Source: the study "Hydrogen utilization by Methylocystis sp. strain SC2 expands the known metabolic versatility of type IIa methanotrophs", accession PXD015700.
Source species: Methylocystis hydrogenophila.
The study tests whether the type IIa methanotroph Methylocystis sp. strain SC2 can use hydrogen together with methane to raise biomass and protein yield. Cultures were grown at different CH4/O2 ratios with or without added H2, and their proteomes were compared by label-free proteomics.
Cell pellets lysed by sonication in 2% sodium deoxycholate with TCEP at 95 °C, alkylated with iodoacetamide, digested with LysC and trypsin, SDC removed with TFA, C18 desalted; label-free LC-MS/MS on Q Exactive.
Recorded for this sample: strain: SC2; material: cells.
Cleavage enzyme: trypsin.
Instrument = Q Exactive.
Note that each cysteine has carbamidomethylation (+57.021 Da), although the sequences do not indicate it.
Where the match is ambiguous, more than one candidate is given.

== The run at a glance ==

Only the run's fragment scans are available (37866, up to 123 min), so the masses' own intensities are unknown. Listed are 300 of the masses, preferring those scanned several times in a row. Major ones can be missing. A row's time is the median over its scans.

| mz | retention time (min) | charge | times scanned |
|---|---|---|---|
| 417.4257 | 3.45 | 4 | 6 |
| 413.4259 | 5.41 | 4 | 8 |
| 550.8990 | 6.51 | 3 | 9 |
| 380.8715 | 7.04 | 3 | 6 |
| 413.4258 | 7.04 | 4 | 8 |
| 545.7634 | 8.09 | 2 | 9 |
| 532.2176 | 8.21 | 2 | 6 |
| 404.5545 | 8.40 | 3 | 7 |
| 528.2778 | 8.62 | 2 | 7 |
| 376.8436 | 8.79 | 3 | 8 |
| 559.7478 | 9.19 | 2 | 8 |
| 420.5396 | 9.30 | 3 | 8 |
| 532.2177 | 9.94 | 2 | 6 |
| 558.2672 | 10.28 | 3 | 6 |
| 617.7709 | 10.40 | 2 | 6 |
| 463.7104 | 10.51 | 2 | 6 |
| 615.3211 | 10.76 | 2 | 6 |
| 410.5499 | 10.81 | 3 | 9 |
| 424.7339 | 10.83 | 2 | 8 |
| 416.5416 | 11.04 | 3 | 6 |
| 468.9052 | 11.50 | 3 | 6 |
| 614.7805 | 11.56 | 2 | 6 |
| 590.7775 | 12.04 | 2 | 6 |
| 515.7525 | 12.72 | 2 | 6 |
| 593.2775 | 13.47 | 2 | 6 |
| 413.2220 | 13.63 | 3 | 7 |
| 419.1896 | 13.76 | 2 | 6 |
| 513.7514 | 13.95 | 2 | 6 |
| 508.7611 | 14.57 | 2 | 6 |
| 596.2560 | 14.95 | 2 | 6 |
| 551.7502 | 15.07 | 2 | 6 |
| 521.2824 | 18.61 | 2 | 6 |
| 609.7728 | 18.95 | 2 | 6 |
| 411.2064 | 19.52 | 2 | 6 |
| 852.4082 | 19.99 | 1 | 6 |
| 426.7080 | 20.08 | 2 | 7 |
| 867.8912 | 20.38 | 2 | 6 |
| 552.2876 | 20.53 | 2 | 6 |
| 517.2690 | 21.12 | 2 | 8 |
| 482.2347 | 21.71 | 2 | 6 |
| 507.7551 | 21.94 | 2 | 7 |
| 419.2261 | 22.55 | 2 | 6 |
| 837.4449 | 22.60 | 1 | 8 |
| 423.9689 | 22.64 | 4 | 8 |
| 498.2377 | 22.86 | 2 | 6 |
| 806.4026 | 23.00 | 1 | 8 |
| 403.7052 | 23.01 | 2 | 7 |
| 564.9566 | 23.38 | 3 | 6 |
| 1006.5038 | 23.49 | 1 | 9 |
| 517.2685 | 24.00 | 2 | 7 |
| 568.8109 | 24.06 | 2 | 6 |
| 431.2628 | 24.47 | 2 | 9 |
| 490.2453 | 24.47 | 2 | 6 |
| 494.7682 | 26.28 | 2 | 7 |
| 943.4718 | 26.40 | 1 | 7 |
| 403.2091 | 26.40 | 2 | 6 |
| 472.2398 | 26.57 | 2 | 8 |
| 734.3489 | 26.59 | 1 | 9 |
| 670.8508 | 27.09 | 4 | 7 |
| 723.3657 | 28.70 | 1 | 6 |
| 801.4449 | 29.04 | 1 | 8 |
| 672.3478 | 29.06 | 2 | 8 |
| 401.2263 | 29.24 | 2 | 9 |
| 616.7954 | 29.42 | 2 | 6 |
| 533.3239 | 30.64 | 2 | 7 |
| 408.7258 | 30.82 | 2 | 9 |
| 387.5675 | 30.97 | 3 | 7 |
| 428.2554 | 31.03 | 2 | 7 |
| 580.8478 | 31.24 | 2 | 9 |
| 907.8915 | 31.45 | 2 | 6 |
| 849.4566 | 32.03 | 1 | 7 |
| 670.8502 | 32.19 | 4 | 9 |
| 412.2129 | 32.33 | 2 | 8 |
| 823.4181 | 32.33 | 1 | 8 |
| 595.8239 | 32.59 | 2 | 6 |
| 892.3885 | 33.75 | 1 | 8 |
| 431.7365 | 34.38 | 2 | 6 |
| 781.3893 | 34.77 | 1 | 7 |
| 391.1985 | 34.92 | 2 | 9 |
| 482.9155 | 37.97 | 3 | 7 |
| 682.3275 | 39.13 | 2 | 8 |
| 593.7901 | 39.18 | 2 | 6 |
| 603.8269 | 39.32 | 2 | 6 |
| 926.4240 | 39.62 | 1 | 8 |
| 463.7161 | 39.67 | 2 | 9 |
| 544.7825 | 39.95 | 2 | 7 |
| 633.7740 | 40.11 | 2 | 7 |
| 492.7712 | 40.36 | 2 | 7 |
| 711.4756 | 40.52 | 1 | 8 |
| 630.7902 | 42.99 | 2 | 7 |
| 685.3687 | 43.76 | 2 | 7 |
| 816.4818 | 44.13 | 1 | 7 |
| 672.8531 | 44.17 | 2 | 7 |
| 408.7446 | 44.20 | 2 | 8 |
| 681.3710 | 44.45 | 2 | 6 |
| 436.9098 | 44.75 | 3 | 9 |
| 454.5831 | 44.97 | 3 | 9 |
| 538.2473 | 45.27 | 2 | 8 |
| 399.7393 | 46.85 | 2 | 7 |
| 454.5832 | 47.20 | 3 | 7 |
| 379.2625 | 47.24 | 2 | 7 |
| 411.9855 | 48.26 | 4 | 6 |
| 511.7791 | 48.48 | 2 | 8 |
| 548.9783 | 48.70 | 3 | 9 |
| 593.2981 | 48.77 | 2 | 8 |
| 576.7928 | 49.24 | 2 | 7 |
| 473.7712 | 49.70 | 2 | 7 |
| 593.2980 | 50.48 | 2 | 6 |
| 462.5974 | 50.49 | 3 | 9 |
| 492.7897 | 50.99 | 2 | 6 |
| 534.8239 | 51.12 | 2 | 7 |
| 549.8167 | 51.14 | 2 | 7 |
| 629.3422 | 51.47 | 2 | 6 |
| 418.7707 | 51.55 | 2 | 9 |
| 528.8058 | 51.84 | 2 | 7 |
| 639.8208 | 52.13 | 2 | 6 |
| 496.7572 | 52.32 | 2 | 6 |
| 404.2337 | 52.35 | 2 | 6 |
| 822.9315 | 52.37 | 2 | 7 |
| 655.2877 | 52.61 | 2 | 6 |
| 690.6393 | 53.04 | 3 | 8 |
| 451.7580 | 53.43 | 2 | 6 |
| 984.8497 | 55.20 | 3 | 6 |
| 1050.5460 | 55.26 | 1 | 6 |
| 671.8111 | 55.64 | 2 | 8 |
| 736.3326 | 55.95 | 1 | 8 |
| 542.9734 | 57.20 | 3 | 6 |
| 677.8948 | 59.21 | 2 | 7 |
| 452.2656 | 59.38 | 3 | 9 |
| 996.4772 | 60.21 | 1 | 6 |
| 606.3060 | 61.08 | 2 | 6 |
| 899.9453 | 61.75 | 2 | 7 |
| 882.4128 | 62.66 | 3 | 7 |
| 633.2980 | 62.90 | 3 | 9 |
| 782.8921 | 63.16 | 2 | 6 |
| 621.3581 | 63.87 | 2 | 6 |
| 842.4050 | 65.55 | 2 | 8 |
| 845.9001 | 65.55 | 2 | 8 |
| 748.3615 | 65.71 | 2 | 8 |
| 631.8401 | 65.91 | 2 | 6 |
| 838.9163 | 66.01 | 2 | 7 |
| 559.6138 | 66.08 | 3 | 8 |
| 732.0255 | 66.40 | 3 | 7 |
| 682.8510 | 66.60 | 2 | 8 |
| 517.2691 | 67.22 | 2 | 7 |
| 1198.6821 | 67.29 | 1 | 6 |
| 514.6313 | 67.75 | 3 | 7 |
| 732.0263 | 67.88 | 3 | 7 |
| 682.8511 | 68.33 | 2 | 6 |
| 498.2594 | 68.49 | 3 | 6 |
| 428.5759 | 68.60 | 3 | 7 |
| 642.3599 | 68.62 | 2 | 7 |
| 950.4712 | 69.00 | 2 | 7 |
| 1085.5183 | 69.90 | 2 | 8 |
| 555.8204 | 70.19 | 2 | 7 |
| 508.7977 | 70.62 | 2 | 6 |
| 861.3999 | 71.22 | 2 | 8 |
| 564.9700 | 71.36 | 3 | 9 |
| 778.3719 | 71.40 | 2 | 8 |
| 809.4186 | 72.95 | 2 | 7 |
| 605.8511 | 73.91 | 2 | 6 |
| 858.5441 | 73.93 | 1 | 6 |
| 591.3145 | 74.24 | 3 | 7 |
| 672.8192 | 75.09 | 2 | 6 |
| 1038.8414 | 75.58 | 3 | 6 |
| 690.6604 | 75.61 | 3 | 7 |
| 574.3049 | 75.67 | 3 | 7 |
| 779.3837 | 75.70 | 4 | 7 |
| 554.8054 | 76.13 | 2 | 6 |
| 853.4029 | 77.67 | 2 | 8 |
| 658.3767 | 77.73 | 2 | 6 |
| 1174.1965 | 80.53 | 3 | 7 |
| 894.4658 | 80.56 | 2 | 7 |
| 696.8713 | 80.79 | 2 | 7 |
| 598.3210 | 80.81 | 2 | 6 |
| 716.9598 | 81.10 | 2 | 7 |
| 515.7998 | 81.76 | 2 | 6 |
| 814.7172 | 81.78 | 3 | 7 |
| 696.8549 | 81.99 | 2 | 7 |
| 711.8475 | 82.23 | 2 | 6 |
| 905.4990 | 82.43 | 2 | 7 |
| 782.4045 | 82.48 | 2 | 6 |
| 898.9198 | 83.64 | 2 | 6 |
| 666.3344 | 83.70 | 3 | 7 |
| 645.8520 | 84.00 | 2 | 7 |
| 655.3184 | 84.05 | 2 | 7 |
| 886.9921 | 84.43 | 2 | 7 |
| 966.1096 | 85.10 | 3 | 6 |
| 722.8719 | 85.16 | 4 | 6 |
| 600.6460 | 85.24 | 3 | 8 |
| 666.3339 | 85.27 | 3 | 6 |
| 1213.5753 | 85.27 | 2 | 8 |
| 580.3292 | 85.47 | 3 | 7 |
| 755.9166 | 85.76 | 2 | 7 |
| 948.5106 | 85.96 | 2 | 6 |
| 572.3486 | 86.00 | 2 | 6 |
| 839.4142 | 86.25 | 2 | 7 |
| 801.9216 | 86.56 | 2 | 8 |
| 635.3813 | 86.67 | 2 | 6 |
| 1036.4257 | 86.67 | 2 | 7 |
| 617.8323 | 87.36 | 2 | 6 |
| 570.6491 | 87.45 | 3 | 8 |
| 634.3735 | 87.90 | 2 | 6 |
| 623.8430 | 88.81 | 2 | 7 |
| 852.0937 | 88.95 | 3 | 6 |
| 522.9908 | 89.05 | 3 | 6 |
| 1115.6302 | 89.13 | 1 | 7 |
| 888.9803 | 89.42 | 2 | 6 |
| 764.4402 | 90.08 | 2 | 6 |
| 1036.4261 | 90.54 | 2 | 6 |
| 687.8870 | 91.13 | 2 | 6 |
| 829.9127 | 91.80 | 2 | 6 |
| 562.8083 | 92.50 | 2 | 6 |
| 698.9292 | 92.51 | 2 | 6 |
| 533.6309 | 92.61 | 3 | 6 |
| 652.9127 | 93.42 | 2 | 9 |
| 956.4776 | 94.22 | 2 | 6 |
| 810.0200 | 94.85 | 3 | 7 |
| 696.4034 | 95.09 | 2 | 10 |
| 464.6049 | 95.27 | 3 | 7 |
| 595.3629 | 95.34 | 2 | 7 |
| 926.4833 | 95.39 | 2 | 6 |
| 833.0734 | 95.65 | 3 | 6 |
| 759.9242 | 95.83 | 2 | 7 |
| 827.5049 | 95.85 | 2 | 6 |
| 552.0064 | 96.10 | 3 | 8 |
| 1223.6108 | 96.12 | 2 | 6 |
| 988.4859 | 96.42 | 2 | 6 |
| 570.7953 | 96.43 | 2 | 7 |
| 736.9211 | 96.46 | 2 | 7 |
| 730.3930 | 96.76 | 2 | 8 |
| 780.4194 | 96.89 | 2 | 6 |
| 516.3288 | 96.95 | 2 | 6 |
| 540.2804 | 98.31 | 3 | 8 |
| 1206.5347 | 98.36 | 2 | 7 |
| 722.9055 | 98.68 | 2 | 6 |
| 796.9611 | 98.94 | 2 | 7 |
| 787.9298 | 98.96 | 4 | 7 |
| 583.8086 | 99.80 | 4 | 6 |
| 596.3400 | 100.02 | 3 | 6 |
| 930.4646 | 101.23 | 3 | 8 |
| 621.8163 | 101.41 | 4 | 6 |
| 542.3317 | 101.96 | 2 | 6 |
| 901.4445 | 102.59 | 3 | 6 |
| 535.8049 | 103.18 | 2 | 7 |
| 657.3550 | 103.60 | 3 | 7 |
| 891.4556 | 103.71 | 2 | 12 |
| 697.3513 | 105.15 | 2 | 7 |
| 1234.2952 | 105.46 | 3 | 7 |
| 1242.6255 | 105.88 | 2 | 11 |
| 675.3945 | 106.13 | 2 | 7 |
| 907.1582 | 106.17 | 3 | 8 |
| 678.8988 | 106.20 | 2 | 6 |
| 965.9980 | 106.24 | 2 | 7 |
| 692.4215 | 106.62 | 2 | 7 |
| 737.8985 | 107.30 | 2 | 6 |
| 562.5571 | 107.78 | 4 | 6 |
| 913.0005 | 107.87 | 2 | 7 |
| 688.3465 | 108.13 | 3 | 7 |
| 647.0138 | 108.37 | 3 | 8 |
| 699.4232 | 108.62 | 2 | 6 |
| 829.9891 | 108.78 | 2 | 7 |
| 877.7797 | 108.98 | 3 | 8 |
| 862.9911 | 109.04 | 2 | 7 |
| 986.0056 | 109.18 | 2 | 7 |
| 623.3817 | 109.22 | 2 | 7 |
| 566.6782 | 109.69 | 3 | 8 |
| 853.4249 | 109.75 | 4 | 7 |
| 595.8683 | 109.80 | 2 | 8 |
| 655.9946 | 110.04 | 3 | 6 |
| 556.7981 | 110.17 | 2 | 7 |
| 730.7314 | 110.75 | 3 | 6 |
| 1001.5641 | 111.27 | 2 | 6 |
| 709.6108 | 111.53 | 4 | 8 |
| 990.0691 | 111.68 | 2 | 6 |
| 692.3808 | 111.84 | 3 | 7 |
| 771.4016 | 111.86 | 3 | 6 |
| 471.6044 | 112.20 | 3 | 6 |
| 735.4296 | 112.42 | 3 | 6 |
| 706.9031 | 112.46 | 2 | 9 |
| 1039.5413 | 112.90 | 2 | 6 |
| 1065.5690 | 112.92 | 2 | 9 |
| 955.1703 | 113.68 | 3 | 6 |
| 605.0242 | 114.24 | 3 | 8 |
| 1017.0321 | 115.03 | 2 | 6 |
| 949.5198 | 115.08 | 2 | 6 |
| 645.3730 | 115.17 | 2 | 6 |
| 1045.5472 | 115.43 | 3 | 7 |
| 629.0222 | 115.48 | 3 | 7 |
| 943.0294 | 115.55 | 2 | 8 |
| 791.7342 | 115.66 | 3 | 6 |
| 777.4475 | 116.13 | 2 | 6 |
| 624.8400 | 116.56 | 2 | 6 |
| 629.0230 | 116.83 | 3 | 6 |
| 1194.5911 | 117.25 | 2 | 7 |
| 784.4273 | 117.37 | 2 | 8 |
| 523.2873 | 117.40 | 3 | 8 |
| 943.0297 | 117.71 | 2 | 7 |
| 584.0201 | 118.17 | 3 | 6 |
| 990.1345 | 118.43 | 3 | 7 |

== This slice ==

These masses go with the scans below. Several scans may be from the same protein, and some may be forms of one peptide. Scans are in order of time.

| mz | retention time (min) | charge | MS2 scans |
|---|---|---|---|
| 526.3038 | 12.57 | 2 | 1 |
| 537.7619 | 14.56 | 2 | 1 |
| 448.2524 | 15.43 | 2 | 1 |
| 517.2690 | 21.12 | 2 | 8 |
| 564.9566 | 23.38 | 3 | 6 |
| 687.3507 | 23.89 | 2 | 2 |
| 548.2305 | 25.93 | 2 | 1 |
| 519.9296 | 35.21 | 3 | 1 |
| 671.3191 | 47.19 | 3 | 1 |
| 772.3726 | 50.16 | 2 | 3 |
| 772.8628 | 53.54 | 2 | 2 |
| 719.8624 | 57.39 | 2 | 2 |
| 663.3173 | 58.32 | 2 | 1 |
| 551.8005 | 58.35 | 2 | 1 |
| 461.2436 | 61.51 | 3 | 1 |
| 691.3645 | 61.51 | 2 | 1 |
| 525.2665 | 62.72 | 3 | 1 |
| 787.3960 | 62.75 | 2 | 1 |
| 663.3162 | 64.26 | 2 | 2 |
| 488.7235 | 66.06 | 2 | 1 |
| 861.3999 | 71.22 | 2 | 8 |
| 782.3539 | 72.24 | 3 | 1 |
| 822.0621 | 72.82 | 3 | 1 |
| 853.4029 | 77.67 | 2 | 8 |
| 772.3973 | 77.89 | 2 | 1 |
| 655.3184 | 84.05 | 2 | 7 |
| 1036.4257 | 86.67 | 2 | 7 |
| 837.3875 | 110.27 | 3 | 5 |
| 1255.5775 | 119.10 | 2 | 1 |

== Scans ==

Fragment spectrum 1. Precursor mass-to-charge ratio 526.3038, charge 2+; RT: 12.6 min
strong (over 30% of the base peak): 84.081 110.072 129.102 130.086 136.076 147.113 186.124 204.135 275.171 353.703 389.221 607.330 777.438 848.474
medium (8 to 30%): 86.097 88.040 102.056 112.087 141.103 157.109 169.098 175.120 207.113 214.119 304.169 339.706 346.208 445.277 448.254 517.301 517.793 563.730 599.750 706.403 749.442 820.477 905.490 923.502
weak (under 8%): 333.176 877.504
Annotated peaks: K-NH3 immonium = 84.081, L/I immonium = 86.097, E immonium = 102.056, H immonium = 110.072, R-NH3 immonium = 112.087, y1-H2O = 129.102, y1-NH3 = 130.086, y1 = 147.113, y2-H2O = 186.124, y2 = 204.135, y3 = 275.171, b5^2 = 304.169, y4 = 346.208, b6^2 = 353.703, b7^2 = 389.221, y5 = 445.277, y9^2 = 448.254, parent-H2O^2 = 517.301, parent-NH3^2 = 517.793, b5 = 607.330, b6 = 706.403, a7 = 749.442, b7 = 777.438, a8 = 820.477, b8 = 848.474, a9 = 877.504, b9 = 905.490
Proposed sequence: RHLAEVAAGK [secure, 99%]
From: Phospho-2-dehydro-3-deoxyheptonate aldolase (F7D13_11650, A0ABX6EIY4, Methylocystis rosea)

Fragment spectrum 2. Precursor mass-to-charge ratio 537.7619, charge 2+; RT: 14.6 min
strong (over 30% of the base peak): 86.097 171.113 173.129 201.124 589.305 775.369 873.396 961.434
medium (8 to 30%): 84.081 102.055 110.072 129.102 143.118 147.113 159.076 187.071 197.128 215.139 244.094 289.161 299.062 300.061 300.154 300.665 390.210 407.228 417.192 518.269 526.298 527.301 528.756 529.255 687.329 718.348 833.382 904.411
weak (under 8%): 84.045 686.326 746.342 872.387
Annotated peaks: E-H2O immonium = 84.045, L/I immonium = 86.097, E immonium = 102.055, a2 = 143.118, int TG = 159.076, b2 = 171.113, int GE = 187.071, int GEG = 244.094, y3 = 289.161, b3 = 300.154, y4 = 390.210, y5 = 518.269, parent-H2O^2 = 528.756, parent-H2O^2 M+1 = 529.255, y6 = 589.305, y7 = 718.348, y8 = 775.369, y9 = 904.411, y10 = 961.434
Proposed sequence: LGEGEAQTGGR [secure, 99%]
From: Ribonuclease 3 (rnc, A0ABX6ELA9, Methylocystis rosea)

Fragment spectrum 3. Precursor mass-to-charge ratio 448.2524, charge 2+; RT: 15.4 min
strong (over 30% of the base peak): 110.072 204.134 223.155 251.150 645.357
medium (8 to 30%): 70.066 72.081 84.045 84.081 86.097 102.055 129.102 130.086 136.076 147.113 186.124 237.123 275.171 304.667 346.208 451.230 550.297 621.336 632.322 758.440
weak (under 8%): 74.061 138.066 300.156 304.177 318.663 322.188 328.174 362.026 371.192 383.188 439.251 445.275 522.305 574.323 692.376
Against scan 1, the neutral mass is about 156.10 Da lighter. The peaks in common include that scan's y1, y2, y3, y4 and y5. Moved by the same mass: scan 1's b5 to 451.230 (b4 here), b6 to 550.297 (b5 here), b7 to 621.336 (b6 here), b8 to 692.376 (b7 here).
Annotated peaks: V immonium = 72.081, E-H2O immonium = 84.045, K-NH3 immonium = 84.081, L/I immonium = 86.097, E immonium = 102.055, H immonium = 110.072, y1-H2O = 129.102, y1-NH3 = 130.086, y1 = 147.113, y2-H2O = 186.124, y2 = 204.134, a2 = 223.155, b2 = 251.150, y3 = 275.171, int AEV = 300.156, b3-H2O = 304.177, b3 = 322.188, y4 = 346.208, int AEVA = 371.192, parent-H2O^2 = 439.251, y5 = 445.275, b4 = 451.230, a5 = 522.305, b5 = 550.297, y6 = 574.323, b6 = 621.336, y7 = 645.357, b7 = 692.376, y8 = 758.440
Proposed sequence: HLAEVAAGK [secure, 99%]
From: Phospho-2-dehydro-3-deoxyheptonate aldolase (F7D13_11650, A0ABX6EIY4, Methylocystis rosea)

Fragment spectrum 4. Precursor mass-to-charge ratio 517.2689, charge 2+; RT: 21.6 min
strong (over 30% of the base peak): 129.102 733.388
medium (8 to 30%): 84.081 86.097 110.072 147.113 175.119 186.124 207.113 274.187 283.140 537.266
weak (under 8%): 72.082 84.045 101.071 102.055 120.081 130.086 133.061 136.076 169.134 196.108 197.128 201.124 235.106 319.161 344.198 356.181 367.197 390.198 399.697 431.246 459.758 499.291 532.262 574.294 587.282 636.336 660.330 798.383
Annotated peaks: V immonium = 72.082, K-NH3 immonium = 84.081, F immonium = 120.081, y1-H2O = 129.102, y1-NH3 = 130.086, y1 = 147.113, b3-H2O = 283.140, y3 = 319.161, int PVF = 344.198, y7^2 = 367.197, y4 = 390.198, y8^2 = 431.246, y9^2 = 459.758, y5 = 537.266, int PVFAGD = 587.282, y6 = 636.336, y7 = 733.388
Proposed sequence: DGKPVFAGDK [secure, 99%]
From: Glutamine synthetase (glnA, A0A3G8M7X7, Methylocystis rosea)

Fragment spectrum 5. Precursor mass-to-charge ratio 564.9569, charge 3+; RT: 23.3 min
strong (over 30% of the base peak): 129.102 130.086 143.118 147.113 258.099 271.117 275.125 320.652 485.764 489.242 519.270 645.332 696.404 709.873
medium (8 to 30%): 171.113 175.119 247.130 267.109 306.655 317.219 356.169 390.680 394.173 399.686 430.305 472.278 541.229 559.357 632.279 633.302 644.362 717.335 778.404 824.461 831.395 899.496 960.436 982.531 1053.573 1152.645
Annotated peaks: y1-H2O = 129.102, y1-NH3 = 130.086, int VA-CO = 143.118, y1 = 147.113, int VA = 171.113, a2 = 247.130, int HE = 267.109, b4^2 = 271.117, b2 = 275.125, y3 = 317.219, b5^2 = 320.652, b6^2 = 356.169, b7-H2O^2 = 390.680, b3-H2O = 394.173, b7^2 = 399.686, y4 = 430.305, y14^3 = 519.270, b4 = 541.229, b11^2 = 632.279, y6 = 696.404, y13^2 = 709.873, b13^2 = 717.335, y14^2 = 778.404, y7 = 824.461, y9 = 982.531, y10 = 1053.573, y11 = 1152.645
Proposed sequence: HHHEVASAQHELGLK [secure, 99%]
From: Glutamine synthetase (glnA, A0A3G8M7X7, Methylocystis rosea)

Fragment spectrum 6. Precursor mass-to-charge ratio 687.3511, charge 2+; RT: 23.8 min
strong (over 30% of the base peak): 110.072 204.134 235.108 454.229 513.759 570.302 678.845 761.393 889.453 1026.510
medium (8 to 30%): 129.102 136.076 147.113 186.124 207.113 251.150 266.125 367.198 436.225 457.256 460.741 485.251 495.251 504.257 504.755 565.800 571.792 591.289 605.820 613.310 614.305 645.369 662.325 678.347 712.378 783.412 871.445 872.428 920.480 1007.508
Annotated peaks: H immonium = 110.072, y1-H2O = 129.102, Y immonium = 136.076, y1 = 147.113, y2-H2O = 186.124, y2 = 204.134, a2 = 207.113, b2 = 235.108, int IH = 251.150, int HQ = 266.125, y3 = 367.198, y4 = 454.229, a4 = 457.256, b8^2 = 460.741, b4 = 485.251, b9-H2O^2 = 495.251, b9^2 = 504.257, y9-H2O^2 = 504.755, y9^2 = 513.759, y10^2 = 570.302, y5 = 591.289, y11^2 = 605.820, b5 = 613.310, b11^2 = 614.305, y6 = 662.325, parent-H2O^2 = 678.347, parent-NH3^2 = 678.845, b6 = 712.378, y7 = 761.393, b7 = 783.412, y8-H2O = 871.445, y8-NH3 = 872.428, y8 = 889.453, b8 = 920.480, b9 = 1007.508, y9 = 1026.510
Proposed sequence: YAIHQVAHSYGK [secure, 99%]
From: Glutamine synthetase (glnA, A0A3G8M7X7, Methylocystis rosea)

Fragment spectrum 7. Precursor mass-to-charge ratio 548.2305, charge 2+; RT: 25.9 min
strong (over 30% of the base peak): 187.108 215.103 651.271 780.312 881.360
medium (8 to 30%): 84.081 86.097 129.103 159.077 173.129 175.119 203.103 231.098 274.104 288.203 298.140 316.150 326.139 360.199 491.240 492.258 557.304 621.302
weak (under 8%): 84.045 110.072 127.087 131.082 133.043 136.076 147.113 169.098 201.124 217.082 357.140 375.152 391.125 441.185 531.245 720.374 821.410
Annotated peaks: E-H2O immonium = 84.045, C(cam) immonium = 133.043, int VT-CO = 173.129, y1 = 175.119, a2 = 187.108, int VT = 201.124, int TE-CO = 203.103, b2 = 215.103, int TE = 231.098, b3-H2O = 298.140, b3 = 316.150, y6^2 = 326.139, y4 = 360.199, int TEC = 391.125, y8^2 = 441.185, y5 = 491.240, y6 = 651.271, y7 = 780.312, y8 = 881.360
Proposed sequence: DVTECMGGAR [secure, 99%]
From: Phospho-2-dehydro-3-deoxyheptonate aldolase (F7D13_11650, A0ABX6EIY4, Methylocystis rosea)

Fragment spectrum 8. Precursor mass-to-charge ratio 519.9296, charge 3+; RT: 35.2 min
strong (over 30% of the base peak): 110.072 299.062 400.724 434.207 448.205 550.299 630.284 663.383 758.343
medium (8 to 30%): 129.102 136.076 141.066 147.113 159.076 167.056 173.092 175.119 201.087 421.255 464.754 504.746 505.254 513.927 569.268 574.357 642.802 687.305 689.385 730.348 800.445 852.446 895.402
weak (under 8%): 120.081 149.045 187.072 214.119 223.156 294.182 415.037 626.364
Annotated peaks: H immonium = 110.072, F immonium = 120.081, y1 = 175.119, y6^2 = 400.724, y3 = 421.255, b8^2 = 448.205, y8^2 = 464.754, b9^2 = 504.746, parent-H2O^3 = 513.927, y4 = 550.299, b10^2 = 569.268, b5 = 630.284, b11^2 = 642.802, y5 = 663.383, b6 = 687.305, a7 = 730.348, b7 = 758.343, y6 = 800.445, b8 = 895.402
Proposed sequence: TRQEDGAHIEFVR [secure, 99%]
From: Phospho-2-dehydro-3-deoxyheptonate aldolase (F7D13_11650, A0ABX6EIY4, Methylocystis rosea)

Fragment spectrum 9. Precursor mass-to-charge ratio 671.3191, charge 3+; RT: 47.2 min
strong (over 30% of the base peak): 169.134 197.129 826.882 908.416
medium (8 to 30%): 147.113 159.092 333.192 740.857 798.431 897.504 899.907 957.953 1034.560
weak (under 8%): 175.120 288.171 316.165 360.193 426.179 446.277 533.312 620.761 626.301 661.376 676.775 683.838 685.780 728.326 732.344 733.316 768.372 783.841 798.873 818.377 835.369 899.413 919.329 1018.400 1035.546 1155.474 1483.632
Annotated peaks: y1 = 147.113, W immonium = 159.092, a2 = 169.134, b2 = 197.129, y2-NH3 = 316.165, y2 = 333.192, y3 = 446.277, y4 = 533.312, y5 = 661.376, b15^2 = 783.841, y6 = 798.431, y7 = 897.504, y16-H2O^2 = 899.413, y16-NH3^2 = 899.907, y16^2 = 908.416, y17^2 = 957.953, y8 = 1034.560
Proposed sequence: PVFGDNGSGM[Oxidation]HVHQSIWK [probable, 85%] / P[Oxidation]VFGDNGSGMHVHQSIWK [outside chance, 10%]
From: Glutamine synthetase (glnA, A0A3G8M7X7, Methylocystis rosea)

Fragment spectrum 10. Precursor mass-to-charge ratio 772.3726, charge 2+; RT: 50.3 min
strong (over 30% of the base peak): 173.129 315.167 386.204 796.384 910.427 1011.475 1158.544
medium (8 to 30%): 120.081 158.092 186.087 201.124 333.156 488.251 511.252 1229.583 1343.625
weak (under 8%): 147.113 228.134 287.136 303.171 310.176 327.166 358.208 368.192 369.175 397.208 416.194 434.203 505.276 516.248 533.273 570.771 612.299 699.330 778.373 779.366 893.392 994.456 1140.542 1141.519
Annotated peaks: F immonium = 120.081, y1 = 147.113, int NA-CO = 158.092, a2 = 173.129, int NA = 186.087, b2 = 201.124, int LN = 228.134, y2 = 310.176, b3 = 315.167, int NAF = 333.156, a4 = 358.208, b4-H2O = 368.192, b4-NH3 = 369.175, b4 = 386.204, y3 = 397.208, int NAFT = 434.203, a5 = 505.276, y4 = 511.252, b5-NH3 = 516.248, b5 = 533.273, y10-H2O^2 = 570.771, y5 = 612.299, y6 = 699.330, y7-H2O = 778.373, y7 = 796.384, y8 = 910.427, y9-NH3 = 994.456, y9 = 1011.475, y10-H2O = 1140.542, y10-NH3 = 1141.519, y10 = 1158.544, y11 = 1229.583, y12 = 1343.625
Proposed sequence: SLNAFTNPSTNSYK [secure, 99%]
From: Glutamine synthetase (glnA, A0A3G8M7X7, Methylocystis rosea)

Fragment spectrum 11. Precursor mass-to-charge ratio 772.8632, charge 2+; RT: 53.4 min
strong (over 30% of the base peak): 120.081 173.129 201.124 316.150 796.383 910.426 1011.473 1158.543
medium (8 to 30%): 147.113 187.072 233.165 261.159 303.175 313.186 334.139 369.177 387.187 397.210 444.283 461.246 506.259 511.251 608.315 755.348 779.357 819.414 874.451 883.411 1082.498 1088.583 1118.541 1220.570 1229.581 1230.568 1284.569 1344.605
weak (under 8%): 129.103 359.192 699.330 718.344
Compared with scan 10, the neutral mass is about 0.98 Da heavier. Shared peaks include scan 10's y3, y4, y6, y7, y8, y9, y10 and y11. Moved by the same mass: scan 10's b3 to 316.150, b4 to 387.187, y12 to 1344.605.
Annotated peaks: F immonium = 120.081, y1-H2O = 129.103, y1 = 147.113, a2 = 173.129, int N[Deamidated]A = 187.072, b2 = 201.124, b3 = 316.150, int N[Deamidated]AF = 334.139, a4 = 359.192, b4-H2O = 369.177, b4 = 387.187, y3 = 397.210, y4 = 511.251, y6 = 699.330, y7-NH3 = 779.357, y7 = 796.383, y8 = 910.426, y9 = 1011.473, y10 = 1158.543, y11 = 1229.581, y12 = 1344.605
Proposed sequence: SLN[Deamidated]AFTNPSTNSYK [secure, 99%]
From: Glutamine synthetase (glnA, A0A3G8M7X7, Methylocystis rosea)

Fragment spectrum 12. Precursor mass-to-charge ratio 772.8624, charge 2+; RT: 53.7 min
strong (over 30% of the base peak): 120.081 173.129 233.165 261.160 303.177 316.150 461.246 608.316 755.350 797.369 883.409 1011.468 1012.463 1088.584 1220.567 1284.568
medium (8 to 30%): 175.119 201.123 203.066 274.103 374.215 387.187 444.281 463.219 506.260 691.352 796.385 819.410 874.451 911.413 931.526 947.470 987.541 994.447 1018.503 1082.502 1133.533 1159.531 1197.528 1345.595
Annotated peaks: F immonium = 120.081, a2 = 173.129, b2 = 201.123, b3 = 316.150, b4 = 387.187, y7 = 796.385, y9-NH3 = 994.447, y9 = 1011.468, y9 M+1 = 1012.463
Proposed sequence: SLN[Deamidated]AFTNPSTNSYK [outside chance, 35%] / SLNAFTNPSTN[Deamidated]SYK [outside chance, 25%] / SLNAFTN[Deamidated]PSTNSYK [outside chance, 15%] / another sequence or form [outside chance, 25%]
From: Glutamine synthetase (glnA, A0A3G8M7X7, Methylocystis rosea), if the peptide is right

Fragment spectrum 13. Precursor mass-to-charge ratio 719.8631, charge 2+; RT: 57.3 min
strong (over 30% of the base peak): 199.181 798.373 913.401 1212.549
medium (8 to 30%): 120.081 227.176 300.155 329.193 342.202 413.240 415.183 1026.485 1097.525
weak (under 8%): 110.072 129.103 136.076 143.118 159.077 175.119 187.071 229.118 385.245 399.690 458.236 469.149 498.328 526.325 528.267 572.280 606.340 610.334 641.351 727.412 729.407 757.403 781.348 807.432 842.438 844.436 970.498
Annotated peaks: int DA-CO = 159.077, y1 = 175.119, int DA = 187.071, a2 = 199.181, b2 = 227.176, int ID = 229.118, int IDA = 300.155, y3 = 329.193, b3 = 342.202, a4 = 385.245, y7^2 = 399.690, b4 = 413.240, int DALD = 415.183, y4 = 458.236, a5 = 498.328, b5 = 526.325, y5 = 572.280, b6 = 641.351, y7-NH3 = 781.348, y7 = 798.373, y8 = 913.401, y9 = 1026.485, y10 = 1097.525, y11 = 1212.549
Proposed sequence: LIDALDPENEPGR [secure, 99%]
From: Phospho-2-dehydro-3-deoxyheptonate aldolase (F7D13_11650, A0ABX6EIY4, Methylocystis rosea)

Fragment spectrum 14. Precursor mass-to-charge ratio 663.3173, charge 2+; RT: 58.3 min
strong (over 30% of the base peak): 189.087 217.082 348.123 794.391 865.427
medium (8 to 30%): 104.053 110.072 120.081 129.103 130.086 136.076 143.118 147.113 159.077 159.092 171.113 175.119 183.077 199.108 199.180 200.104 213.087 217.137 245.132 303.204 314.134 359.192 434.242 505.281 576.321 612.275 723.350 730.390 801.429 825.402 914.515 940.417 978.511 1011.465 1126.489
Annotated peaks: M immonium = 104.053, y1-H2O = 129.103, y1-NH3 = 130.086, y1 = 147.113, a2 = 189.087, b2 = 217.082, int ML-CO = 217.137, int ML = 245.132, y3 = 303.204, b3 = 348.123, y4 = 434.242, y5 = 505.281, y6 = 576.321, y7 = 723.350, y8-CH4SO = 730.390, y8 = 794.391, y9-CH4SO = 801.429, y9 = 865.427, y10-CH4SO = 914.515, y10 = 978.511
Proposed sequence: SEMLAAM[Oxidation]AAMGVK [secure, 99%]
From: a variant or close relative of Glutamine synthetase (glnA, A0A3G8M7X7, Methylocystis rosea)

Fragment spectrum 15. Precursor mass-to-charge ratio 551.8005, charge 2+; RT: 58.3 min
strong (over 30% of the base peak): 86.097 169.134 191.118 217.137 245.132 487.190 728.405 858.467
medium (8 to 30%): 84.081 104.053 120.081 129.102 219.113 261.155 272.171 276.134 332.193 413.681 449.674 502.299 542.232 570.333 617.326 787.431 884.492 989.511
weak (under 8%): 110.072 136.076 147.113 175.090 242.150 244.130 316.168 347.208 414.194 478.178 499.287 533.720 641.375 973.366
Annotated peaks: K-NH3 immonium = 84.081, L/I immonium = 86.097, M immonium = 104.053, y1-H2O = 129.102, y1 = 147.113, a2 = 217.137, int AGL = 242.150, y2-NH3 = 244.130, b2 = 245.132, y2 = 261.155, b3 = 316.168, y3 = 332.193, y5 = 502.299, y6 = 617.326, y8 = 787.431, y9 = 858.467, y10 = 989.511
Proposed sequence: LMAGLDGIANK [secure, 99%]
From: Glutamine synthetase (glnA, A0A3G8M7X7, Methylocystis rosea)

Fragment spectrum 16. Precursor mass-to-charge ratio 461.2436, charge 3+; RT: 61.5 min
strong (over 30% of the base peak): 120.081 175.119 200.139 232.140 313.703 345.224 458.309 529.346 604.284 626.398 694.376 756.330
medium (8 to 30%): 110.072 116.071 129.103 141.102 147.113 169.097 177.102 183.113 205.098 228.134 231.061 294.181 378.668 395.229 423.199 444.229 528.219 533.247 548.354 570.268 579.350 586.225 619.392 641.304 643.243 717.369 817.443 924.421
Annotated peaks: H immonium = 110.072, F immonium = 120.081, int PA-CO = 141.102, int PA = 169.097, y1 = 175.119, y2 = 232.140, y6^2 = 313.703, y3 = 345.224, b7^2 = 378.668, b4 = 423.199, y4 = 458.309, y5 = 529.346, b5 = 570.268, y6 = 626.398, b6 = 641.304, b7 = 756.330, b9 = 924.421
Proposed sequence: IGHDFADPALLGR [secure, 99%]
From: Ribonuclease 3 (rnc, A0ABX6ELA9, Methylocystis rosea)

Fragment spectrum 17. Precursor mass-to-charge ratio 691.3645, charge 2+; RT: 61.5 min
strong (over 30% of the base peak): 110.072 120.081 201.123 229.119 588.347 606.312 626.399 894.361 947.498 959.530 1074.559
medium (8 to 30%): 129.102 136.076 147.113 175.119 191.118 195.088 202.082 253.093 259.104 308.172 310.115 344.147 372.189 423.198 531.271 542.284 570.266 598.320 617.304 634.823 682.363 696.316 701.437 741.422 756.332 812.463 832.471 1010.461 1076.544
The same neutral mass as scan 16, at another charge and at about the same time. Shared peaks include scan 16's b4, b5, b7, y1 and y6.
Annotated peaks: H immonium = 110.072, F immonium = 120.081, y1 = 175.119, int GH = 195.088, int HD = 253.093, b3 = 308.172, int GHD = 310.115, b4 = 423.198, b5 = 570.266, y11^2 = 606.312, y6 = 626.399, y12^2 = 634.823, parent-H2O^2 = 682.363, y7 = 741.422, b7 = 756.332, y8 = 812.463, y9 = 959.530, y10 = 1074.559
Proposed sequence: IGHDFADPALLGR [secure, 99%]
From: Ribonuclease 3 (rnc, A0ABX6ELA9, Methylocystis rosea)

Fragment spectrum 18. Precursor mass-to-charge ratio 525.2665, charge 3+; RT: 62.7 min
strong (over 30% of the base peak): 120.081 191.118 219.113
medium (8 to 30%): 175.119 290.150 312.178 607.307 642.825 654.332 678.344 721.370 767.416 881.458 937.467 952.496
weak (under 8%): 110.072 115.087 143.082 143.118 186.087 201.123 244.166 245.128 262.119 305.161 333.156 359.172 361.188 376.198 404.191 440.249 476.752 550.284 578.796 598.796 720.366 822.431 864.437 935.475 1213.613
Annotated peaks: H immonium = 110.072, int AA-CO = 115.087, F immonium = 120.081, int AA = 143.082, y1 = 175.119, int AN = 186.087, a2 = 191.118, b2 = 219.113, int GGF = 262.119, b3 = 290.150, y2 = 312.178, int FAN = 333.156, b4 = 361.188, y8^2 = 476.752, y9^2 = 550.284, y10^2 = 578.796, y11-NH3^2 = 598.796, y11^2 = 607.307, y12^2 = 642.825, y5 = 654.332, y13^2 = 678.344, y6 = 767.416, y7-NH3 = 864.437, y7 = 881.458, y8-NH3 = 935.475, y8 = 952.496, y11 = 1213.613
Proposed sequence: AFAAGGFANLENVHR [secure, 99%]
From: Phospho-2-dehydro-3-deoxyheptonate aldolase (F7D13_11650, A0ABX6EIY4, Methylocystis rosea)

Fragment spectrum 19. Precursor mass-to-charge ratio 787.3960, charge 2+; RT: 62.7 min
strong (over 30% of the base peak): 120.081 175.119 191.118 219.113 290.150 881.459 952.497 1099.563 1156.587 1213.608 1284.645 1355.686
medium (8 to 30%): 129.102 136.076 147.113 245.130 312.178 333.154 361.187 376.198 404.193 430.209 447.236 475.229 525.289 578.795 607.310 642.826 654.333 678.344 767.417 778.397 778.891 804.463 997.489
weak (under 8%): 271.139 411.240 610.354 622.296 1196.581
The same neutral mass as scan 18, in a different charge state and at about the same time. Recurring here: that scan's y6, y7, y8, y10^2, y11, y11^2, y12^2 and y13^2.
Annotated peaks: F immonium = 120.081, y1 = 175.119, a2 = 191.118, b2 = 219.113, b3 = 290.150, y2 = 312.178, int FAN = 333.154, b4 = 361.187, a6 = 447.236, b6 = 475.229, y4 = 525.289, y10^2 = 578.795, y11^2 = 607.310, b7 = 622.296, y12^2 = 642.826, y5 = 654.333, y13^2 = 678.344, y6 = 767.417, parent-H2O^2 = 778.397, parent-NH3^2 = 778.891, y7 = 881.459, y8 = 952.497, y9 = 1099.563, y10 = 1156.587, y11-NH3 = 1196.581, y11 = 1213.608, y12 = 1284.645, y13 = 1355.686
Proposed sequence: AFAAGGFANLENVHR [secure, 99%]
From: Phospho-2-dehydro-3-deoxyheptonate aldolase (F7D13_11650, A0ABX6EIY4, Methylocystis rosea)

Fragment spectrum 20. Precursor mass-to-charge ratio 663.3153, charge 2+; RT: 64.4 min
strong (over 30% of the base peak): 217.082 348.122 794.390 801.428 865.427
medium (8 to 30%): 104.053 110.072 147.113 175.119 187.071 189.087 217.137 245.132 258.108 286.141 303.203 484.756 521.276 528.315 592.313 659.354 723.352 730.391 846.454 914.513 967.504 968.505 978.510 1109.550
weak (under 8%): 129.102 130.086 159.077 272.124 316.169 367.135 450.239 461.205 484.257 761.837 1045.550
Same precursor as scan 14, but 6 min later. A modification may sit on another residue here, which would move the fragments between the two sites. Recurring here: that scan's b2, b3, y1, y3, y7, y8, y9 and y10.
Annotated peaks: M immonium = 104.053, y1-H2O = 129.102, y1-NH3 = 130.086, y1 = 147.113, a2 = 189.087, b2 = 217.082, int ML-CO = 217.137, int ML = 245.132, y3 = 303.203, int MLA = 316.169, b3 = 348.122, y4 = 450.239, b4 = 461.205, y5 = 521.276, y6-CH4SO = 528.315, y6 = 592.313, y7-CH4SO = 659.354, y7 = 723.352, y8-CH4SO = 730.391, y8 = 794.390, y9-CH4SO = 801.428, y9 = 865.427, y10-CH4SO = 914.513, y10 = 978.510, y11-CH4SO = 1045.550, y11 = 1109.550
Proposed sequence: SEMLAAMAAM[Oxidation]GVK [secure, 99%]
From: a variant or close relative of Glutamine synthetase (glnA, A0A3G8M7X7, Methylocystis rosea)

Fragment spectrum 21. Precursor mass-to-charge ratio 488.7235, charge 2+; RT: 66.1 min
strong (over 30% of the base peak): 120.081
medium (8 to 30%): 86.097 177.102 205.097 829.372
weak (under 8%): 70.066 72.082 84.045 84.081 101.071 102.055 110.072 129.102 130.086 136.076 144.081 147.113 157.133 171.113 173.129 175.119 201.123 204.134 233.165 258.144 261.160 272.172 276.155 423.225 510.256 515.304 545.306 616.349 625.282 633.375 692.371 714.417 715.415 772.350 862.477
Annotated peaks: E-H2O immonium = 84.045, K-NH3 immonium = 84.081, E immonium = 102.055, F immonium = 120.081, y1-H2O = 129.102, y1-NH3 = 130.086, y1 = 147.113, a2 = 177.102, b2 = 205.097, y2-H2O = 258.144, y2 = 276.155, y3 = 423.225, y4 = 510.256, y5 = 625.282, y6 = 772.350, y7 = 829.372
Proposed sequence: FGFDSFEK [secure, 99%]
From: NifX-associated nitrogen fixation protein (EHO51_16720, A0A3G8M8A9, Methylocystis rosea)

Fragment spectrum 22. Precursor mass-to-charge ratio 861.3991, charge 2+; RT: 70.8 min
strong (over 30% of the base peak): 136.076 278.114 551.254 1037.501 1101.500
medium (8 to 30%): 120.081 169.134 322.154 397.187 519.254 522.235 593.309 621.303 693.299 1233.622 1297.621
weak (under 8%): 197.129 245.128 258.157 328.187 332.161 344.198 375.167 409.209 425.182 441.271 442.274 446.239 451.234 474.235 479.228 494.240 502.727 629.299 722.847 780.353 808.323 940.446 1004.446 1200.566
Annotated peaks: F immonium = 120.081, Y immonium = 136.076, int PV-CO = 169.134, int PV = 197.129, int FP = 245.128, y2-CH4SO = 258.157, b3 = 278.114, y2 = 322.154, int FPV = 344.198, a4 = 397.187, int PPVD = 409.209, b4 = 425.182, a5 = 494.240, y9^2 = 502.727, y10-CH4SO^2 = 519.254, b5 = 522.235, y10^2 = 551.254, a6 = 593.309, b6 = 621.303, y6-CH4SO = 629.299, y6 = 693.299, y13^2 = 722.847, y7 = 808.323, y9-CH4SO = 940.446, y9 = 1004.446, y10-CH4SO = 1037.501, y10 = 1101.500, y11 = 1200.566, y12-CH4SO = 1233.622, y12 = 1297.621
Proposed sequence: GGYFPVPPVDAGQDM[Oxidation]R [secure, 99%]
From: Glutamine synthetase (glnA, A0A3G8M7X7, Methylocystis rosea)

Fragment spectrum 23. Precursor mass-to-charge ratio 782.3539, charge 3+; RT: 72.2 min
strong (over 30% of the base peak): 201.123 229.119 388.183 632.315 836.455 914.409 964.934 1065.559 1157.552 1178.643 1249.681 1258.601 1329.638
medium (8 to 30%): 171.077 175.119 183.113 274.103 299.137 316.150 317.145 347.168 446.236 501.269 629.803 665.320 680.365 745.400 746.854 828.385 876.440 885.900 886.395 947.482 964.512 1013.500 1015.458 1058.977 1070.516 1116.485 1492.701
Annotated peaks: y1 = 175.119, a2 = 201.123, b2 = 229.119, int TGD = 274.103, b3 = 316.150, int ATSG = 317.145, y3 = 347.168, y4 = 446.236, y11^2 = 629.803, y5 = 632.315, y12^2 = 665.320, y6 = 745.400, y13^2 = 746.854, y14^2 = 828.385, y7 = 876.440, y15^2 = 885.900, y15^2 M+1 = 886.395, y16^2 = 914.409, y17^2 = 964.934, y8 = 1013.500, y18^2 = 1015.458, y19^2 = 1058.977, y9 = 1070.516, y20^2 = 1116.485, y10 = 1157.552, y11 = 1258.601, y12 = 1329.638, y13 = 1492.701
Proposed sequence: IDSTTGDYYATSGHMLWVGDR [secure, 99%]
From: Phospho-2-dehydro-3-deoxyheptonate aldolase (F7D13_11650, A0ABX6EIY4, Methylocystis rosea)

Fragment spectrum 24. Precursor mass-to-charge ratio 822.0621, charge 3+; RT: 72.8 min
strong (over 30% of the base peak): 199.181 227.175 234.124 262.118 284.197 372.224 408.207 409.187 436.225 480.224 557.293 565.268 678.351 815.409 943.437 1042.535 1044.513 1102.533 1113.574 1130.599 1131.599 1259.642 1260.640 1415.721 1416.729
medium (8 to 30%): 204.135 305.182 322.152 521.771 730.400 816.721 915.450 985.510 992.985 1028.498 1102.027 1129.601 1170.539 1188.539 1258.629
Annotated peaks: y2 = 204.135, a2 = 234.124, b2 = 262.118, y3 = 305.182, y7^2 = 408.207, b3 = 409.187, y4 = 436.225, b4 = 480.224, y10^2 = 521.771, y11^2 = 557.293, y5 = 565.268, y6 = 678.351, y7 = 815.409, b8 = 915.450, y18^2 = 943.437, y9 = 985.510, y19^2 = 992.985, y20^2 = 1028.498, y10 = 1042.535, y21^2 = 1102.027, y21^2 M+1 = 1102.533, y11 = 1113.574, b11-H2O = 1170.539, b11 = 1188.539, y12-H2O = 1258.629
Proposed sequence: NFFAVHQAEGSYAGGIHLEMTGK [secure, 99%]
From: Phospho-2-dehydro-3-deoxyheptonate aldolase (F7D13_11650, A0ABX6EIY4, Methylocystis rosea)

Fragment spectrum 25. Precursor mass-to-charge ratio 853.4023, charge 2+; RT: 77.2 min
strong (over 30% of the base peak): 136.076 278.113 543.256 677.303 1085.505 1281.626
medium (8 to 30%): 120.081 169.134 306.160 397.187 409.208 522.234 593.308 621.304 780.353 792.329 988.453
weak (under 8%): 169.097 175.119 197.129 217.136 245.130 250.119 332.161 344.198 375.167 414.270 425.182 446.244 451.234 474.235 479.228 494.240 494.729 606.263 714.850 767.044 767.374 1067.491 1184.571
Relative to scan 22, the neutral mass is about 15.99 Da lighter. Shared peaks include that scan's b3, b4, b5 and b6. Moved by the same mass, divided by the ion's charge: scan 22's y2 to 306.160, y6 to 677.303, y7 to 792.329, y9 to 988.453, y9^2 to 494.729.
Annotated peaks: F immonium = 120.081, Y immonium = 136.076, int PV-CO = 169.134, y1 = 175.119, int PV = 197.129, int FP = 245.130, a3 = 250.119, b3 = 278.113, y2 = 306.160, int FPV = 344.198, a4 = 397.187, int PPVD = 409.208, b4 = 425.182, a5 = 494.240, y9^2 = 494.729, b5 = 522.234, y10^2 = 543.256, a6 = 593.308, y5 = 606.263, b6 = 621.304, y6 = 677.303, y13^2 = 714.850, y7 = 792.329, y9 = 988.453, y10-H2O = 1067.491, y10 = 1085.505, y11 = 1184.571, y12 = 1281.626
Proposed sequence: GGYFPVPPVDAGQDMR [secure, 99%]
From: Glutamine synthetase (glnA, A0A3G8M7X7, Methylocystis rosea)

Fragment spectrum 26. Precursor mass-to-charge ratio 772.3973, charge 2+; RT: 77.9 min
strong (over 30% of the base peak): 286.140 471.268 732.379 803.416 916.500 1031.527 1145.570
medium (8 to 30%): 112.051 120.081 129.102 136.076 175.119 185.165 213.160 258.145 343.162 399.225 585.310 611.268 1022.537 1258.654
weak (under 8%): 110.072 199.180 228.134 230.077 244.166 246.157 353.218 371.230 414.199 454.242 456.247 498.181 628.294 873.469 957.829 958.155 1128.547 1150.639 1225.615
Annotated peaks: F immonium = 120.081, y1 = 175.119, int IN = 228.134, int ND = 230.077, y2 = 246.157, a3 = 258.145, b3 = 286.140, int IND = 343.162, a4 = 371.230, b4 = 399.225, int NDLA = 414.199, y4-NH3 = 454.242, int DIIN = 456.247, y4 = 471.268, y5 = 585.310, b6-NH3 = 611.268, b6 = 628.294, y6 = 732.379, y7 = 803.416, y8 = 916.500, y9 = 1031.527, y10-NH3 = 1128.547, y10 = 1145.570, y11 = 1258.654
Proposed sequence: GDIINDLAFNPQAR [secure, 99%]
From: Phospho-2-dehydro-3-deoxyheptonate aldolase (F7D13_11650, A0ABX6EIY4, Methylocystis rosea)

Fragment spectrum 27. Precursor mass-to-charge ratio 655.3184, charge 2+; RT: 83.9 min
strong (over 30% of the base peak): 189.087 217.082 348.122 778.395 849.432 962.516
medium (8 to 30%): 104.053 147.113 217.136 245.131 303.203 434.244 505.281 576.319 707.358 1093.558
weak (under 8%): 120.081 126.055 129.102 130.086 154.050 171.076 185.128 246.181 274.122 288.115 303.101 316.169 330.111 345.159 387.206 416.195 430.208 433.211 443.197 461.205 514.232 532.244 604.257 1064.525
Compared with scan 20, the neutral mass is about 15.99 Da lighter. Shared peaks include scan 20's b2, b3, b4, y1 and y3. Shifted by that mass: scan 20's y4 to 434.244, y5 to 505.281, y6 to 576.319, y7 to 707.358, y8 to 778.395.
Annotated peaks: M immonium = 104.053, y1-H2O = 129.102, y1-NH3 = 130.086, y1 = 147.113, int LA = 185.128, a2 = 189.087, b2 = 217.082, int ML-CO = 217.136, int ML = 245.131, y2 = 246.181, int AAM = 274.122, y3 = 303.203, int MLA = 316.169, b3-H2O = 330.111, int AAMA = 345.159, b3 = 348.122, int MLAA = 387.206, a4 = 433.211, y4 = 434.244, b4-H2O = 443.197, b4 = 461.205, y5 = 505.281, b5-H2O = 514.232, b5 = 532.244, y6 = 576.319, y7 = 707.358, y8 = 778.395, y9 = 849.432, y10 = 962.516, y11 = 1093.558
Proposed sequence: SEMLAAMAAMGVK [secure, 99%]
From: a variant or close relative of Glutamine synthetase (glnA, A0A3G8M7X7, Methylocystis rosea)

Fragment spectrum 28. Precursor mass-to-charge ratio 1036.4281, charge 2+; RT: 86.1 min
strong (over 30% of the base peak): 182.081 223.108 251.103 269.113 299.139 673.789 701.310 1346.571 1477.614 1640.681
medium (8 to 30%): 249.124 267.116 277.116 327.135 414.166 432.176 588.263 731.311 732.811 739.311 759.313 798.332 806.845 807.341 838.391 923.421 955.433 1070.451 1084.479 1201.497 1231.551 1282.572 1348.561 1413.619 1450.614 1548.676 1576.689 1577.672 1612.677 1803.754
Annotated peaks: y1 = 182.081, a2 = 249.124, y2-H2O = 251.103, y2 = 269.113, b2 = 277.116, int YY-CO = 299.139, int YY = 327.135, y3-H2O = 414.166, y3 = 432.176, int PVEFD = 588.263, b11^2 = 673.789, b12^2 = 739.311, b6 = 759.313, b8 = 955.433, b9 = 1084.479, b10 = 1231.551, b11-CH4SO = 1282.572, b11 = 1346.571, b12-CH4SO = 1413.619, b12 = 1477.614, b13-CH4SO = 1576.689, a13 = 1612.677, b13 = 1640.681, b14 = 1803.754
Proposed sequence: FEM[Oxidation]TPHPVEFDMYYSY [probable, 85%] / YEMTPHPVEFDMYYSY [outside chance, 10%]
From: Glutamine synthetase (glnA, A0A3G8M7X7, Methylocystis rosea)

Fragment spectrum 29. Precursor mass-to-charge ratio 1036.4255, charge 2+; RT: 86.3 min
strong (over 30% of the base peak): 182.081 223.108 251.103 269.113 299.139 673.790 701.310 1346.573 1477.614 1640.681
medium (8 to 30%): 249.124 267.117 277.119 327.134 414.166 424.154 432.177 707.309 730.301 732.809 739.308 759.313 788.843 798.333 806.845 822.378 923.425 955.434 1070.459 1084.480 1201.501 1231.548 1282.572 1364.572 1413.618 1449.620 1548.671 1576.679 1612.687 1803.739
Same precursor as scan 28 and at about the same time. The peaks in common include scan 28's b11^2, b12, b12^2, b13, b14, y1, y2 and y3.
Annotated peaks: y1 = 182.081, a2 = 249.124, y2-H2O = 251.103, y2 = 269.113, b2 = 277.119, int YY-CO = 299.139, int YY = 327.134, y3-H2O = 414.166, b3 = 424.154, y3 = 432.177, b11^2 = 673.790, b12-H2O^2 = 730.301, b12^2 = 739.308, b6 = 759.313, b8 = 955.434, b9 = 1084.480, b10 = 1231.548, b11-CH4SO = 1282.572, b11 = 1346.573, b12-CH4SO = 1413.618, a12 = 1449.620, b12 = 1477.614, b13-CH4SO = 1576.679, a13 = 1612.687, b13 = 1640.681, b14 = 1803.739
Proposed sequence: FEM[Oxidation]TPHPVEFDMYYSY [probable, 95%]
From: Glutamine synthetase (glnA, A0A3G8M7X7, Methylocystis rosea)

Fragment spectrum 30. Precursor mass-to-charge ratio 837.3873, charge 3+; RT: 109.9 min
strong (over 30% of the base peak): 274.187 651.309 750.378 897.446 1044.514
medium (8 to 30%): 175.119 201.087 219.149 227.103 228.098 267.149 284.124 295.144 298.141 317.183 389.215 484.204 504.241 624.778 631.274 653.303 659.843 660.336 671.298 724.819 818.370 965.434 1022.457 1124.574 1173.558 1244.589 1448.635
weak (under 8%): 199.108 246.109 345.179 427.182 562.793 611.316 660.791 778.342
Annotated peaks: y1 = 175.119, int PE-CO = 199.108, int EA = 201.087, int PE = 227.103, b3-H2O = 228.098, b3 = 246.109, int FF-CO = 267.149, y2 = 274.187, int GPE = 284.124, int FF = 295.144, int PEA = 298.141, a4 = 317.183, b4 = 345.179, y3 = 389.215, int PEAE = 427.182, y4 = 504.241, y5 = 651.309, b8-H2O = 671.298, y6 = 750.378, b9-H2O = 818.370, y7 = 897.446, b10-H2O = 965.434, b11-H2O = 1022.457, y8 = 1044.514, y9 = 1173.558, y10 = 1244.589, b15-H2O = 1448.635
Proposed sequence: STGVGDTAFFGPEAEFFVFDDVR [secure, 99%]
From: Glutamine synthetase (glnA, A0A3G8M7X7, Methylocystis rosea)

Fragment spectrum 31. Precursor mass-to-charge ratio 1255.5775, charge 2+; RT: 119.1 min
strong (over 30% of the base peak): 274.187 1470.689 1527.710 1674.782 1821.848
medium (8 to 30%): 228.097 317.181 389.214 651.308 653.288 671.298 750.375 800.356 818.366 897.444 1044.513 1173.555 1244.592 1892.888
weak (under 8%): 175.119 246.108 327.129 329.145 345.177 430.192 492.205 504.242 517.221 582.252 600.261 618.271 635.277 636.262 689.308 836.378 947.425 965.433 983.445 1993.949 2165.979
The same neutral mass as scan 30, at another charge, but 9 min later. Recurring here: that scan's y3, y4, y5, y6, y7, y8, y9 and y10.
Annotated peaks: y1 = 175.119, b3-H2O = 228.097, b3 = 246.108, y2 = 274.187, a4 = 317.181, int GVGD = 329.145, b4 = 345.177, y3 = 389.214, y4 = 504.242, b6 = 517.221, b7-H2O = 600.261, b7 = 618.271, y5 = 651.308, b8-H2O = 671.298, b8 = 689.308, y6 = 750.375, b9-H2O = 818.366, b9 = 836.378, y7 = 897.444, b10-H2O = 965.433, b10 = 983.445, y8 = 1044.513, y9 = 1173.555, y10 = 1244.592, y12 = 1470.689, y13 = 1527.710, y14 = 1674.782, y15 = 1821.848, y16 = 1892.888, y19 = 2165.979
Proposed sequence: STGVGDTAFFGPEAEFFVFDDVR [secure, 99%]
From: Glutamine synthetase (glnA, A0A3G8M7X7, Methylocystis rosea)

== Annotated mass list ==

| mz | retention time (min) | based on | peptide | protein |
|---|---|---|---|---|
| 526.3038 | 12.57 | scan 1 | RHLAEVAAGK | Phospho-2-dehydro-3-deoxyheptonate aldolase (A0ABX6EIY4) |
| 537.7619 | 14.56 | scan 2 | LGEGEAQTGGR | rnc |
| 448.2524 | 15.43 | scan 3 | HLAEVAAGK | Phospho-2-dehydro-3-deoxyheptonate aldolase (A0ABX6EIY4) |
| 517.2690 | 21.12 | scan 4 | DGKPVFAGDK | glnA |
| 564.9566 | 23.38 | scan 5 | HHHEVASAQHELGLK | glnA |
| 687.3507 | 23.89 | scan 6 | YAIHQVAHSYGK | glnA |
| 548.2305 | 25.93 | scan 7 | DVTECMGGAR | Phospho-2-dehydro-3-deoxyheptonate aldolase (A0ABX6EIY4) |
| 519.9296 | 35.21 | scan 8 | TRQEDGAHIEFVR | Phospho-2-dehydro-3-deoxyheptonate aldolase (A0ABX6EIY4) |
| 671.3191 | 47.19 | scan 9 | PVFGDNGSGM[Oxidation]HVHQSIWK (site uncertain) | glnA |
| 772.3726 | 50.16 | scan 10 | SLNAFTNPSTNSYK | glnA |
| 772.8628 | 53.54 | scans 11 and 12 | SLN[Deamidated]AFTNPSTNSYK | glnA |
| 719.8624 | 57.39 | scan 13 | LIDALDPENEPGR | Phospho-2-dehydro-3-deoxyheptonate aldolase (A0ABX6EIY4) |
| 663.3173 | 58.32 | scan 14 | SEMLAAM[Oxidation]AAMGVK | a variant or close relative of glnA |
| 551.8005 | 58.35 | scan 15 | LMAGLDGIANK | glnA |
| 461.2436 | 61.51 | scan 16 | IGHDFADPALLGR | rnc |
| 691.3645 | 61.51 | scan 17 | IGHDFADPALLGR | rnc |
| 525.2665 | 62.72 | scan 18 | AFAAGGFANLENVHR | Phospho-2-dehydro-3-deoxyheptonate aldolase (A0ABX6EIY4) |
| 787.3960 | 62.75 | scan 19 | AFAAGGFANLENVHR | Phospho-2-dehydro-3-deoxyheptonate aldolase (A0ABX6EIY4) |
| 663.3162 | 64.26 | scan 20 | SEMLAAMAAM[Oxidation]GVK | a variant or close relative of glnA |
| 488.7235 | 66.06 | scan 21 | FGFDSFEK | NifX-associated nitrogen fixation protein (A0A3G8M8A9) |
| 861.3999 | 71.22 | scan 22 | GGYFPVPPVDAGQDM[Oxidation]R | glnA |
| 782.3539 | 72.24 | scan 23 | IDSTTGDYYATSGHMLWVGDR | Phospho-2-dehydro-3-deoxyheptonate aldolase (A0ABX6EIY4) |
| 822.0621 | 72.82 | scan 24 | NFFAVHQAEGSYAGGIHLEMTGK | Phospho-2-dehydro-3-deoxyheptonate aldolase (A0ABX6EIY4) |
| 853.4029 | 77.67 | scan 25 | GGYFPVPPVDAGQDMR | glnA |
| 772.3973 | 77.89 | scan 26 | GDIINDLAFNPQAR | Phospho-2-dehydro-3-deoxyheptonate aldolase (A0ABX6EIY4) |
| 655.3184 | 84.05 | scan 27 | SEMLAAMAAMGVK | a variant or close relative of glnA |
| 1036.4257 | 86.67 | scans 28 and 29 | FEM[Oxidation]TPHPVEFDMYYSY | glnA |
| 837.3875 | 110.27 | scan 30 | STGVGDTAFFGPEAEFFVFDDVR | glnA |
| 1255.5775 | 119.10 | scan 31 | STGVGDTAFFGPEAEFFVFDDVR | glnA |

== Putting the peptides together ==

- Scans 1, 3, 7, 8, 13, 18, 19, 23, 24 and 26: 9 peptides of Phospho-2-dehydro-3-deoxyheptonate aldolase (F7D13_11650, A0ABX6EIY4, Methylocystis rosea). These scans cover residues 50-59, 133-146, 169-183, 248-281, 303-315 and 376-408 of its 459 residues.
- Scans 2, 16 and 17: 2 peptides of Ribonuclease 3 (rnc, A0ABX6ELA9, Methylocystis rosea). These scans cover residues 16-28 and 102-112 of its 235 residues.
- Scans 4, 5, 6, 9, 10, 11, 14, 15, 20, 22, 25, 27, 28, 29, 30 and 31: 10 peptides of Glutamine synthetase (glnA, A0A3G8M7X7, Methylocystis rosea) or of its close relatives. Scan 12 may belong here too.